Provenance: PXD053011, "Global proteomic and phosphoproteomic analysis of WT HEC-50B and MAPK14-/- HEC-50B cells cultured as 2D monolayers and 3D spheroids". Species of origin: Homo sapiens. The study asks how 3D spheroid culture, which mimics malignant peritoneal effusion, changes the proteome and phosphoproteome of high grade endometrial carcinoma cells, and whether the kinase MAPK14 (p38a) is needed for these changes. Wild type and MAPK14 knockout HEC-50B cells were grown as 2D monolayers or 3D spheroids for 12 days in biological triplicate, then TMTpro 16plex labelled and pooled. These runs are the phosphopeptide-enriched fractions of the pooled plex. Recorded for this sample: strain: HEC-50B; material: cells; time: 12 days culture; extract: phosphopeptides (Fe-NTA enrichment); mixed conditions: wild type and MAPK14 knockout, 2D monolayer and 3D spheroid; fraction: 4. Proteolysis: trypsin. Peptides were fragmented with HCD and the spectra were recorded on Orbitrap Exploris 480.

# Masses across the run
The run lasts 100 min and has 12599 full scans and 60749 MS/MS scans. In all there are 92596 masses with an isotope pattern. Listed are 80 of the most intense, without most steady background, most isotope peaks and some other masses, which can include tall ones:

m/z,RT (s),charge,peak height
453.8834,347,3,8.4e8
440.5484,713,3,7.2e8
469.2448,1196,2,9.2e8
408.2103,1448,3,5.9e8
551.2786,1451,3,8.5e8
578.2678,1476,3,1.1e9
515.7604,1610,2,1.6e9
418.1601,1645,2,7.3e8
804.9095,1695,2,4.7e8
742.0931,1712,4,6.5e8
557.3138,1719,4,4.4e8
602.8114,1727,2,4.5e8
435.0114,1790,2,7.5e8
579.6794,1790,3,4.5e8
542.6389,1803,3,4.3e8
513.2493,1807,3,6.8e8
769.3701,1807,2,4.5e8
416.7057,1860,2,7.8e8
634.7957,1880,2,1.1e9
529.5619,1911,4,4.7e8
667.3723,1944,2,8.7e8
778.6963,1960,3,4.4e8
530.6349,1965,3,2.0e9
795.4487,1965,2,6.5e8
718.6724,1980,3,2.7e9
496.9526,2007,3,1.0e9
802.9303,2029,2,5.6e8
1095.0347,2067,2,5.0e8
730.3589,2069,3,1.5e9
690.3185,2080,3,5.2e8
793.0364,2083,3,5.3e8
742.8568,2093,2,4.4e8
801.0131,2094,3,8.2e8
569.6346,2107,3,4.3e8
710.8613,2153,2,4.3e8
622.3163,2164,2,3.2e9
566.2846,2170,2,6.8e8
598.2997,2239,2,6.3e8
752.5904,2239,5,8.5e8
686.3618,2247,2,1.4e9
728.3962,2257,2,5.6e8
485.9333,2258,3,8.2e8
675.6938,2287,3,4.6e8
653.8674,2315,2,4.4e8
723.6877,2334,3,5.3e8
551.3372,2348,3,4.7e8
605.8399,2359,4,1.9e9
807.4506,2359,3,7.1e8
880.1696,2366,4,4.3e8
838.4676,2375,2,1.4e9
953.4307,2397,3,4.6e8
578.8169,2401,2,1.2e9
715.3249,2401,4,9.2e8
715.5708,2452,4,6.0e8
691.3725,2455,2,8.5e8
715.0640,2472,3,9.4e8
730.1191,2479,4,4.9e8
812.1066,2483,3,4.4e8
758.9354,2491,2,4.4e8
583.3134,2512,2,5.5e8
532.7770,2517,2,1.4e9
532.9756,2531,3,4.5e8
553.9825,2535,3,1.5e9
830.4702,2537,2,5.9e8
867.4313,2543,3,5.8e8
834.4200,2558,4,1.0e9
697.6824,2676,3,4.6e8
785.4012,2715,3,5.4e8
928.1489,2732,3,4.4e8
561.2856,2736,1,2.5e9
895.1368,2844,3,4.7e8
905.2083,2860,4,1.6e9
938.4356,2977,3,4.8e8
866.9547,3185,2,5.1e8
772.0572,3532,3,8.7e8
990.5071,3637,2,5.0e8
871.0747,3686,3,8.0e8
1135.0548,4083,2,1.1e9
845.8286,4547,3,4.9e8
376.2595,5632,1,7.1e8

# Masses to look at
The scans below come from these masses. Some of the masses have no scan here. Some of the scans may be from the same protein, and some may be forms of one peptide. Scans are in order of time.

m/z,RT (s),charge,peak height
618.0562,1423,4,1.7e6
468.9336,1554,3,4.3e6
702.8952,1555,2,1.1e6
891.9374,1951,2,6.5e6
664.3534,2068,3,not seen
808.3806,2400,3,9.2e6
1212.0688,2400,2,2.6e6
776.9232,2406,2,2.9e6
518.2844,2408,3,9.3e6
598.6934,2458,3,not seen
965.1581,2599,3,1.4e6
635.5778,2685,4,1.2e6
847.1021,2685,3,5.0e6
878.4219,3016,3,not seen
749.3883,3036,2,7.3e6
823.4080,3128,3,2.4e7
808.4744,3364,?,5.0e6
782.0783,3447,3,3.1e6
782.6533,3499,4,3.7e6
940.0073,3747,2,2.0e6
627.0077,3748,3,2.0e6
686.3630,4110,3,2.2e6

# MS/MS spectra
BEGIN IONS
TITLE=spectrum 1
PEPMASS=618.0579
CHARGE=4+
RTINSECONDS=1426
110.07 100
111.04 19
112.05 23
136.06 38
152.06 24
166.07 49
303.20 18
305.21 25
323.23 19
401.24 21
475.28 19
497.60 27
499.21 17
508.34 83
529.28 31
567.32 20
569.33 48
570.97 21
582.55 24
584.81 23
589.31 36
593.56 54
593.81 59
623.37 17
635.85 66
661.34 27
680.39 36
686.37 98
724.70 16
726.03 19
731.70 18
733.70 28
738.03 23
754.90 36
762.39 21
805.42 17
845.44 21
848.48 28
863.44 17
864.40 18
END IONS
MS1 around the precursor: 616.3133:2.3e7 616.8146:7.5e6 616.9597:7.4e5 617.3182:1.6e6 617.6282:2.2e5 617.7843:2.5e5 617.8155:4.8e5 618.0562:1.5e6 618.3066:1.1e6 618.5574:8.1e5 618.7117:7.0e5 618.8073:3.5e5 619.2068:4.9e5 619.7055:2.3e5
Fragment ions:
110.07 imm H
305.21 intact tag
475.28 b2-98
508.34 y2
567.32 y8^2+
570.97 y13^3+
593.56 parent-98^4+
593.81 parent-98^4+ M+1
623.37 y3
635.85 y9^2+
661.34 b4-98
680.39 y4
686.37 y10^2+
754.90 y11^2+
762.39 b5-98
805.42 y12^2+
848.48 y6
863.44 b6-98
Ranked matches:
  [TMTpro]-TS[Phospho]GETTHTHREPAGDGK[TMTpro] 0.50
  [TMTpro]-T[Phospho]SGETTHTHREPAGDGK[TMTpro] 0.45
The site of the modification is ambiguous.

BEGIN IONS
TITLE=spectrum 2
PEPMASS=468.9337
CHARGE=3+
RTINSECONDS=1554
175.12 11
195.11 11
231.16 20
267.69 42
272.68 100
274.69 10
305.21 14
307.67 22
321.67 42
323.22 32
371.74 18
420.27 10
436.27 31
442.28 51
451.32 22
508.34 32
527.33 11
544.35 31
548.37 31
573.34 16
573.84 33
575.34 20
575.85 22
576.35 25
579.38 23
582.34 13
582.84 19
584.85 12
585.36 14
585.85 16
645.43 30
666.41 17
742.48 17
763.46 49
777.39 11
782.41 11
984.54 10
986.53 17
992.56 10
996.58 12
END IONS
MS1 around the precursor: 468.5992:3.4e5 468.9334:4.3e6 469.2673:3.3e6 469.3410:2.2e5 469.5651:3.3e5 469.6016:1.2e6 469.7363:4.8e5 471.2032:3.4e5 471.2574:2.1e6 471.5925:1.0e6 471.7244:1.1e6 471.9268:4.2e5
Fragment ions:
231.16 b1^2+
272.68 b2-98^2+
305.21 intact tag
321.67 b2^2+
436.27 parent-98^3+
451.32 y1
508.34 y2
544.35 b2-98
579.38 y3
666.41 y4
763.46 y5
Ranked matches:
  [TMTpro]-RT[Phospho]PSAGK[TMTpro] 0.99

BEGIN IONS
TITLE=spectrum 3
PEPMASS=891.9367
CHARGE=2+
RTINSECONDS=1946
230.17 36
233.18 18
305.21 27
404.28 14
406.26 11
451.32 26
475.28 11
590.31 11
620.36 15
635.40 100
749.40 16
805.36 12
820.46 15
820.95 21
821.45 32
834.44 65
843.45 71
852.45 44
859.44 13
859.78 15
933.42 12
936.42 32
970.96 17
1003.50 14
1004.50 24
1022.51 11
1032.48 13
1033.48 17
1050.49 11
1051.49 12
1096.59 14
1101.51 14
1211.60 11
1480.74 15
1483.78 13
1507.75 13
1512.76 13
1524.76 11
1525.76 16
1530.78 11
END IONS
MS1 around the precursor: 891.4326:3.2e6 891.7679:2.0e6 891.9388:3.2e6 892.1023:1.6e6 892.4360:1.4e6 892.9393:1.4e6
Fragment ions:
305.21 intact tag
406.26 b1
451.32 y1
475.28 b2-98
590.31 b3-98
635.40 y3
1050.49 b7-98
1051.49 b7-98 M+1
Ranked matches:
  [TMTpro]-TS[Phospho]DTETEPSK[TMTpro] 0.90
  [TMTpro]-TSDT[Phospho]ETEPSK[TMTpro] 0.05
The site of the modification is ambiguous.

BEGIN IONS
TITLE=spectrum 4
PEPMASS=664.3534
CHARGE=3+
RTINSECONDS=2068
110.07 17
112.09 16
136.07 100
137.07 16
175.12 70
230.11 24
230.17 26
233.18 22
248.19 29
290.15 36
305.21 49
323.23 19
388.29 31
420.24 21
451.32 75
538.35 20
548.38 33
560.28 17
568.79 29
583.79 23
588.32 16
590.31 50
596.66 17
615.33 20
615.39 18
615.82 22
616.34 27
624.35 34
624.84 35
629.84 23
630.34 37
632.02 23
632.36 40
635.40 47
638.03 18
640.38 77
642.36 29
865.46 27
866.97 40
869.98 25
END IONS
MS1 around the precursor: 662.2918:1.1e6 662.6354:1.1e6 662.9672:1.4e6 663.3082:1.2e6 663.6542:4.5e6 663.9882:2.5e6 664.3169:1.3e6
Fragment ions:
112.09 imm R-17
305.21 intact tag
451.32 y1
538.35 y2
588.32 b8^2+
616.34 b3-17
629.84 b9-98^2+
635.40 y3
Ranked matches:
  [TMTpro]-GRDVESVQT[Phospho]PSK[TMTpro] 0.90

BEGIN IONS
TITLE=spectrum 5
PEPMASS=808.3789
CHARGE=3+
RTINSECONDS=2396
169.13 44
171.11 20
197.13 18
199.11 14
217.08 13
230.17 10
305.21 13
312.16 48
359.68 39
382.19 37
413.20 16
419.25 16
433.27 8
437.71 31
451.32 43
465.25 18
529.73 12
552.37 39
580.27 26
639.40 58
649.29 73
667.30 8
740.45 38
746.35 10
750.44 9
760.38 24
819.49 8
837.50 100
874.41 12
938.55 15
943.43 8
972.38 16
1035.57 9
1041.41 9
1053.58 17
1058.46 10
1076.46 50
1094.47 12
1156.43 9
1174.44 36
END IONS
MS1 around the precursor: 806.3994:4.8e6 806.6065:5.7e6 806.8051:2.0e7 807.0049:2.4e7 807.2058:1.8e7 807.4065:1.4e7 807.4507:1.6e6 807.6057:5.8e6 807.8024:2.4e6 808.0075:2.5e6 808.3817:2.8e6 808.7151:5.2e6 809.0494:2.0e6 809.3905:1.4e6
Fragment ions:
169.13 internal PV-28
171.11 internal TP-28
197.13 internal PV
199.11 internal TP
217.08 internal DT
305.21 intact tag
312.16 internal DPV
413.20 internal PVDT
419.25 y5^2+
451.32 y1
465.25 b1
552.37 y2
580.27 b2
639.40 y3
649.29 b3-98
740.45 y4
746.35 b4-98
819.49 y5-18
837.50 y5
874.41 b5-98
938.55 y6
972.38 b5
1035.57 y7-18
1041.41 b6-18
1053.58 y7
1076.46 b7-98
1156.43 b7-18
1174.44 b7
Ranked matches:
  [TMTpro]-C[Carbamidomethyl]DS[Phospho]PQSDPVDTPTSTK[TMTpro] 0.99

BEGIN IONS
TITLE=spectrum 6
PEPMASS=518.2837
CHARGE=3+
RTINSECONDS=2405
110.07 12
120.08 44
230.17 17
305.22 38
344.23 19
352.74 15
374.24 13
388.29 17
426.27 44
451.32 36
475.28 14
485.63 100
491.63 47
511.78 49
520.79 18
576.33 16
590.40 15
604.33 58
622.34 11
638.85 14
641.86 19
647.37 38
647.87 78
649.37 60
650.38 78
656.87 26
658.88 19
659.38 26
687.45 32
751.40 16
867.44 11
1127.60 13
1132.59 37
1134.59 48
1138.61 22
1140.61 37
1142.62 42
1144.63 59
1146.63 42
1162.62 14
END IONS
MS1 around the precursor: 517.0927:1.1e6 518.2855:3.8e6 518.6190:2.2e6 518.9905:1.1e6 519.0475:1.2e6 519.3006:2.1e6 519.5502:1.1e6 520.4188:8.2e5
Fragment ions:
120.08 imm F
305.22 intact tag
344.23 y3-17^2+
352.74 y3^2+
426.27 y4^2+
451.32 y1
475.28 b2-98
485.63 parent-98^3+
590.40 y2-17
604.33 b3-98
687.45 y3-17
751.40 b4-98
Ranked matches:
  [TMTpro]-S[Phospho]TEFPRK[TMTpro] 0.90
  [TMTpro]-ST[Phospho]EFPRK[TMTpro] 0.10
The site of the modification is ambiguous.

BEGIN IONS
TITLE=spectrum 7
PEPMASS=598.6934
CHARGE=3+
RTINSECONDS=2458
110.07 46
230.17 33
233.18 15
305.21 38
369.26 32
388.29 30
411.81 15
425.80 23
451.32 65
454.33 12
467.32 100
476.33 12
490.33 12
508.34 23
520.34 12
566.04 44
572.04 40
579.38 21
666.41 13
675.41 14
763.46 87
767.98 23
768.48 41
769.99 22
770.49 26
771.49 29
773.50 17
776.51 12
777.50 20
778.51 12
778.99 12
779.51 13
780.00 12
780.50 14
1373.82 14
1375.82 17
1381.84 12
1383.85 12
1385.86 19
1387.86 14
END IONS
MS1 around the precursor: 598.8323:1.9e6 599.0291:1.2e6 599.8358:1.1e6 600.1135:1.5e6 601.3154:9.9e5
Fragment ions:
305.21 intact tag
369.26 b1^2+
425.80 b2^2+
451.32 y1
467.32 b3-98^2+
508.34 y2
566.04 parent-98^3+
579.38 y3
666.41 y4
763.46 y5
Ranked matches:
  [TMTpro]-K[TMTpro]LT[Phospho]PSAGK[TMTpro] 0.99

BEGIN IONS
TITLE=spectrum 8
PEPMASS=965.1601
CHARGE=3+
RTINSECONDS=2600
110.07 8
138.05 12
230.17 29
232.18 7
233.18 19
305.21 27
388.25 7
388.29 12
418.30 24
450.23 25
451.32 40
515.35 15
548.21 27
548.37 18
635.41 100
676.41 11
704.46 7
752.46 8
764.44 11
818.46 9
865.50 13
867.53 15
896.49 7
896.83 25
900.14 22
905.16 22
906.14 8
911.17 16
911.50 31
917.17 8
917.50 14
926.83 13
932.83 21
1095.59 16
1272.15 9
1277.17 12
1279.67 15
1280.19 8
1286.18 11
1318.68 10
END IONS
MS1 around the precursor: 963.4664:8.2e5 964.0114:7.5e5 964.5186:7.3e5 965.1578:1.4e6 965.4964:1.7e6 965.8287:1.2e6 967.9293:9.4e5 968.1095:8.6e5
Fragment ions:
305.21 intact tag
451.32 y1
635.41 y3
764.44 y4
865.50 y5
1095.59 y7
Ranked matches:
  [TMTpro]-M[Oxidation]TS[Phospho]LETK[TMTpro]TSDTETEPSK[TMTpro] 0.30
  [TMTpro]-M[Oxidation]T[Phospho]SLETK[TMTpro]TSDTETEPSK[TMTpro] 0.20
  [TMTpro]-M[Oxidation]TSLETK[TMTpro]TS[Phospho]DTETEPSK[TMTpro] 0.15
  [TMTpro]-M[Oxidation]TSLET[Phospho]K[TMTpro]TSDTETEPSK[TMTpro] 0.10
  none of these 0.25
The site of the modification is ambiguous.

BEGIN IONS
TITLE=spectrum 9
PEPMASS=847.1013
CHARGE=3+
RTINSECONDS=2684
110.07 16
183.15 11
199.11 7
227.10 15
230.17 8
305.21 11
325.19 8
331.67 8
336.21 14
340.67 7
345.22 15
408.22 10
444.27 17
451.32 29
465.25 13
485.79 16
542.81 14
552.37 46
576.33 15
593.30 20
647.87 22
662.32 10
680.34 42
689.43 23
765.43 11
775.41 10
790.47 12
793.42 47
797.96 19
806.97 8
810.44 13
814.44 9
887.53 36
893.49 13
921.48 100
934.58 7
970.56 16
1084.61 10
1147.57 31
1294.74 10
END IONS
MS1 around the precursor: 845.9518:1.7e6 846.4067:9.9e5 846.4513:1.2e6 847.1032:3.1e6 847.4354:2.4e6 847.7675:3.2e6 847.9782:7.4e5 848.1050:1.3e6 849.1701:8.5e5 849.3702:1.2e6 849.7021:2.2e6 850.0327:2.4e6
Fragment ions:
110.07 imm H
199.11 internal PT
227.10 internal PE
305.21 intact tag
325.19 internal PIN
336.21 y3-18^2+
345.22 y3^2+
444.27 y5^2+
451.32 y1
465.25 b1
485.79 y6-98^2+
542.81 y7-98^2+
552.37 y2
593.30 b2
647.87 y9-98^2+
662.32 b3-18
680.34 b3
689.43 y3
765.43 a4
775.41 b4-18
790.47 y4
793.42 b4
814.44 parent-98^3+
887.53 y5
893.49 a5
921.48 b5
970.56 y6-98
1084.61 y7-98
1147.57 b7
1294.74 y9-98
Ranked matches:
  [TMTpro]-C[Carbamidomethyl]QSLQPEPINT[Phospho]PTHTK[TMTpro] 0.99

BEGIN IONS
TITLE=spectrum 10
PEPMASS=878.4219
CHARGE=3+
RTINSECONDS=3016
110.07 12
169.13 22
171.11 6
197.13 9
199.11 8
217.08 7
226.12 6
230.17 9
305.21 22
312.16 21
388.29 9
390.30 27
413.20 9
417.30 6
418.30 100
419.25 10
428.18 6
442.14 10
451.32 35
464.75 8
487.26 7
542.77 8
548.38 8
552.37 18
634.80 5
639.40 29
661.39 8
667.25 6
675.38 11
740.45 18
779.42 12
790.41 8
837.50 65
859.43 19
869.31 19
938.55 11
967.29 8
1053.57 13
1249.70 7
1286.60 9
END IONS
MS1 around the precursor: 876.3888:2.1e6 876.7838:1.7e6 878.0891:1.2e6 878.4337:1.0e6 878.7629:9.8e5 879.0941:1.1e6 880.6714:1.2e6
Against scan 5, the neutral mass is about 210.13 Da heavier. Shared peaks include scan 5's y1, y2, y3, y4, y5, y5^2+, y6 and y7. Shifted by that mass: that scan's b1 to 675.38 (b3 here), b2 to 790.41 (b4 here).
Fragment ions:
169.13 internal PV-28
171.11 internal TP-28
197.13 internal PV
199.11 internal TP
217.08 internal DT
226.12 internal PQ
305.21 intact tag
312.16 internal DPV
390.30 a1
413.20 internal PVDT
418.30 b1
419.25 y5^2+
428.18 internal PQSD
451.32 y1
552.37 y2
639.40 y3
675.38 b3
740.45 y4
790.41 b4
837.50 y5
859.43 b5-98
938.55 y6
1053.57 y7
1249.70 y9
1286.60 b9-98
Ranked matches:
  [TMTpro]-IPC[Carbamidomethyl]DS[Phospho]PQSDPVDTPTSTK[TMTpro] 0.90

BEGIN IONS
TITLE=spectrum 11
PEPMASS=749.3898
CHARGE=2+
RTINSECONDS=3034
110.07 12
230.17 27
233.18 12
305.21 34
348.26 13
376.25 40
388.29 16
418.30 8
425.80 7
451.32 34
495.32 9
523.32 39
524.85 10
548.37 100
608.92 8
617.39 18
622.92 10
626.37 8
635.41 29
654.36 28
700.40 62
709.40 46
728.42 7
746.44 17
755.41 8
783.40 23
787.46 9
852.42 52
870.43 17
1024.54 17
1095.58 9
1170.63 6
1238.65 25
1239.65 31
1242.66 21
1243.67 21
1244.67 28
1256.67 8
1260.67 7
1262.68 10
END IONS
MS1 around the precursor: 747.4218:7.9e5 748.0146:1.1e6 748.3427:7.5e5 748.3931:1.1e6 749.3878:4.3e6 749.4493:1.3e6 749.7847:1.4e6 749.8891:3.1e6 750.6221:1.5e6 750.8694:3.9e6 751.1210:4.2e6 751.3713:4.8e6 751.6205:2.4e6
Fragment ions:
305.21 intact tag
348.26 a1
376.25 b1
451.32 y1
495.32 a2
523.32 b2
548.37 y2
617.39 y3-98
626.37 a3
654.36 b3
700.40 parent-98^2+
746.44 y4-98
755.41 a4
783.40 b4
852.42 b5-98
1024.54 y6-98
Ranked matches:
  [TMTpro]-AFMES[Phospho]PK[TMTpro] 0.99

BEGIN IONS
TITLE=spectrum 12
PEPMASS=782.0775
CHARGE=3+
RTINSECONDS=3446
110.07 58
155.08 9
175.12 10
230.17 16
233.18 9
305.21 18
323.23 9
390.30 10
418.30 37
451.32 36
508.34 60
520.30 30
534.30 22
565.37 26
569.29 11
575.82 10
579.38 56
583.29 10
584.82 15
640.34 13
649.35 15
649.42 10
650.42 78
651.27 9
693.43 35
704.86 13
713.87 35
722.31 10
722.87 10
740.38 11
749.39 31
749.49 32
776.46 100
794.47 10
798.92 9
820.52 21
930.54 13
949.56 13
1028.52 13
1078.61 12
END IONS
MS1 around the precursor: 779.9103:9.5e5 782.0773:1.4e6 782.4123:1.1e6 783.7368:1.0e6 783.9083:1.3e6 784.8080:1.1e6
Fragment ions:
110.07 imm H
155.08 internal PG
305.21 intact tag
390.30 a1
418.30 b1
451.32 y1
508.34 y2
534.30 b7-98^2+
565.37 b2
579.38 y3
583.29 b7^2+
584.82 b8-98^2+
649.35 b9-98^2+
650.42 y4
651.27 internal PGHTEE
693.43 b3
713.87 b10-98^2+
749.39 b11-98^2+
749.49 y5
776.46 b4-98
798.92 b12-98^2+
820.52 y6
930.54 b6-98
949.56 y7
1028.52 b6
1078.61 y8
Ranked matches:
  [TMTpro]-LFQT[Phospho]PGHTEEAVAAGK[TMTpro] 0.99

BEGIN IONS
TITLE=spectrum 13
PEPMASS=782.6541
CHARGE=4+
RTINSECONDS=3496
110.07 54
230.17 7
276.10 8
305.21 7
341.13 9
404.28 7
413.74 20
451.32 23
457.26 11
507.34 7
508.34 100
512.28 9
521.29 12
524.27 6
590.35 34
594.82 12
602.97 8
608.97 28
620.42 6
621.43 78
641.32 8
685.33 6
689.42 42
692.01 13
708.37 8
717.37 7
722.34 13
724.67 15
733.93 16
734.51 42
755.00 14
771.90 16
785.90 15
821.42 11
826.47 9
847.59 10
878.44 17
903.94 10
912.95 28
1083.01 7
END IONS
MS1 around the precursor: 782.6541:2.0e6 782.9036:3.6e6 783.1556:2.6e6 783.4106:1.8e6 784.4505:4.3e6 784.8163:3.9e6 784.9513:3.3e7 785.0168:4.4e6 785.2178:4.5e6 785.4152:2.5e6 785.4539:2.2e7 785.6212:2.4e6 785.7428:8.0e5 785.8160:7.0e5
Fragment ions:
110.07 imm H
305.21 intact tag
404.28 b1
413.74 b5^2+
451.32 y1
457.26 b6^2+
508.34 y2
512.28 b7-18^2+
521.29 b7^2+
524.27 b12^3+
590.35 b3
594.82 b8^2+
621.43 y3
689.42 b4
708.37 b11-18^2+
717.37 b11^2+
734.51 y4
785.90 b12^2+
821.42 b13^2+
826.47 b5
847.59 y5
878.44 b14^2+
912.95 b15-98^2+
Ranked matches:
  [TMTpro]-VGEVHSQFSTGHANS[Phospho]PC[Carbamidomethyl]TIIIGK[TMTpro] 0.99

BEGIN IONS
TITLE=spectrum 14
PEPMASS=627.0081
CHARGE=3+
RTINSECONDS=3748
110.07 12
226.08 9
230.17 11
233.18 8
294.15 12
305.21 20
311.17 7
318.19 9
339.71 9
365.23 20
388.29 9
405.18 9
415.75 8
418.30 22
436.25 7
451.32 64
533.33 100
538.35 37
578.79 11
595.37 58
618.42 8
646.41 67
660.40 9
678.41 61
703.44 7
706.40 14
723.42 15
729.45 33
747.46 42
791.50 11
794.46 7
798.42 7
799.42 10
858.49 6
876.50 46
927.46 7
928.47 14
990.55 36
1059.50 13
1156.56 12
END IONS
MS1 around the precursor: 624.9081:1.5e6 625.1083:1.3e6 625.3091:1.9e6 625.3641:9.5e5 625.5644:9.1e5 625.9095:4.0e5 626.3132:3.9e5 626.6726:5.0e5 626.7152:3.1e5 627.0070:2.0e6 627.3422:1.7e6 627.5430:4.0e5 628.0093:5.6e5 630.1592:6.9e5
Fragment ions:
305.21 intact tag
339.71 y4-98^2+
418.30 b1
451.32 y1
533.33 b2
538.35 y2
595.37 y3
618.42 a3
646.41 b3
678.41 y4-98
729.45 b4-18
747.46 b4
791.50 y5-98
858.49 b5-18
876.50 b5
990.55 b6
Ranked matches:
  [TMTpro]-LDLTENLT[Phospho]GSK[TMTpro] 0.99

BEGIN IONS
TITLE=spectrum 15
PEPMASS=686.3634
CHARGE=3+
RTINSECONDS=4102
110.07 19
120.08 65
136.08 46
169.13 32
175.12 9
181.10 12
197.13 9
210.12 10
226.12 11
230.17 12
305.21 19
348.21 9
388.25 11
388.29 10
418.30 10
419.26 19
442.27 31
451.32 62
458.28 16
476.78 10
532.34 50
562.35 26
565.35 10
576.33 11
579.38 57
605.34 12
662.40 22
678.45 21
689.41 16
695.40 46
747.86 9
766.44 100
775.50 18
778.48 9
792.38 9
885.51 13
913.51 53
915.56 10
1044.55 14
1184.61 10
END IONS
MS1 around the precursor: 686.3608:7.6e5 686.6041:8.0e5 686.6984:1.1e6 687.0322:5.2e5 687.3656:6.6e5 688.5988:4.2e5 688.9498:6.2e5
Fragment ions:
120.08 imm F
136.08 imm Y
169.13 internal PV-28
197.13 internal PV
305.21 intact tag
388.25 y4^2+
419.26 b1
451.32 y1
458.28 y6-98^2+
532.34 b2
562.35 y2-17
579.38 y2
678.45 y3
695.40 b3
766.44 b4
775.50 y4
885.51 a5
913.51 b5
915.56 y6-98
1044.55 b6
1184.61 b8-98
Ranked matches:
  [TMTpro]-NIYAFMGT[Phospho]PVQK[TMTpro] 0.99

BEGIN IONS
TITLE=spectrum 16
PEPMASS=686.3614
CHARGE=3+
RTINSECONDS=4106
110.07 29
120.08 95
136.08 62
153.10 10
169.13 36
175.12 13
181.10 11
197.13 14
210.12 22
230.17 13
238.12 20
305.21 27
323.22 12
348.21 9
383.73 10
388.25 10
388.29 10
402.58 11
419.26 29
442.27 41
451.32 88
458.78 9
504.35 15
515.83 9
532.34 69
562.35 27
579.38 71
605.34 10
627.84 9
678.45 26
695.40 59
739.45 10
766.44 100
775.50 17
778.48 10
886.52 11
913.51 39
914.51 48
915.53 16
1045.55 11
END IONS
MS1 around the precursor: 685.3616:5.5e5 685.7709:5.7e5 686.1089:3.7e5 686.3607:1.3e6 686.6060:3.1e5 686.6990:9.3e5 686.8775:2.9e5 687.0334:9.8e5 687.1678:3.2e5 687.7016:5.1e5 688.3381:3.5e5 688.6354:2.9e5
Same precursor as scan 15 and at about the same time. The peaks in common include scan 15's b3, b4, b5, y1, y2, y3, y4 and y4^2+.
Fragment ions:
120.08 imm F
136.08 imm Y
169.13 internal PV-28
197.13 internal PV
305.21 intact tag
388.25 y4^2+
419.26 b1
451.32 y1
504.35 a2
532.34 b2
562.35 y2-17
579.38 y2
678.45 y3
695.40 b3
766.44 b4
775.50 y4
913.51 b5
Ranked matches:
  [TMTpro]-NIYAFMGT[Phospho]PVQK[TMTpro] 0.99

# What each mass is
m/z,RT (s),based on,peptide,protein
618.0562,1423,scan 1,[TMTpro]-TS[Phospho]GETTHTHREPAGDGK[TMTpro] (site uncertain),MKI67
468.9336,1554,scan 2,[TMTpro]-RT[Phospho]PSAGK[TMTpro],MKI67
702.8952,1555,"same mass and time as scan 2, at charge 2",[TMTpro]-RT[Phospho]PSAGK[TMTpro],MKI67
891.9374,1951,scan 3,[TMTpro]-TS[Phospho]DTETEPSK[TMTpro] (site uncertain),MKI67
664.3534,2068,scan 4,[TMTpro]-GRDVESVQT[Phospho]PSK[TMTpro],MKI67
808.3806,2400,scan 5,[TMTpro]-C[Carbamidomethyl]DS[Phospho]PQSDPVDTPTSTK[TMTpro],MKI67
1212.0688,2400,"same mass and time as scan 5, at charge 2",[TMTpro]-C[Carbamidomethyl]DS[Phospho]PQSDPVDTPTSTK[TMTpro],MKI67
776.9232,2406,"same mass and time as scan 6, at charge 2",[TMTpro]-S[Phospho]TEFPRK[TMTpro] (site uncertain),MKI67
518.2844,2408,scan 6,[TMTpro]-S[Phospho]TEFPRK[TMTpro] (site uncertain),MKI67
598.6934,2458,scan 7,[TMTpro]-K[TMTpro]LT[Phospho]PSAGK[TMTpro],MKI67
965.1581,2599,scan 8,[TMTpro]-M[Oxidation]TS[Phospho]LETK[TMTpro]TSDTETEPSK[TMTpro] (only a guess),"MKI67, if the peptide is right"
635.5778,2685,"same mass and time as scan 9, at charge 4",[TMTpro]-C[Carbamidomethyl]QSLQPEPINT[Phospho]PTHTK[TMTpro],MKI67
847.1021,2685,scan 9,[TMTpro]-C[Carbamidomethyl]QSLQPEPINT[Phospho]PTHTK[TMTpro],MKI67
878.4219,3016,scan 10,[TMTpro]-IPC[Carbamidomethyl]DS[Phospho]PQSDPVDTPTSTK[TMTpro],MKI67
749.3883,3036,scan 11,[TMTpro]-AFMES[Phospho]PK[TMTpro],MKI67
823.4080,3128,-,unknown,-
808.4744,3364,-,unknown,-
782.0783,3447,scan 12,[TMTpro]-LFQT[Phospho]PGHTEEAVAAGK[TMTpro],MKI67
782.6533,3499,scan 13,[TMTpro]-VGEVHSQFSTGHANS[Phospho]PC[Carbamidomethyl]TIIIGK[TMTpro],MKI67
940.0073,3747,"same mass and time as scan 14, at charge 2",[TMTpro]-LDLTENLT[Phospho]GSK[TMTpro],MKI67
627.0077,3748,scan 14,[TMTpro]-LDLTENLT[Phospho]GSK[TMTpro],MKI67
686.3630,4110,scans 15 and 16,[TMTpro]-NIYAFMGT[Phospho]PVQK[TMTpro],MKI67

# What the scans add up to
- Scans 1, 2, 3, 4, 5, 6, 7, 9, 10, 11, 12, 13, 14, 15 and 16: 14 peptides of Proliferation marker protein Ki-67 (MKI67, P46013). These scans cover residues 108-114, 320-331, 699-721, 858-867, 1007-1022, 1047-1063, 1165-1172, 1249-1266, 1320-1330, 1352-1367, 1530-1536, 1550-1561 and 1675-1681 of its 3256 residues. Scan 8 may belong here too.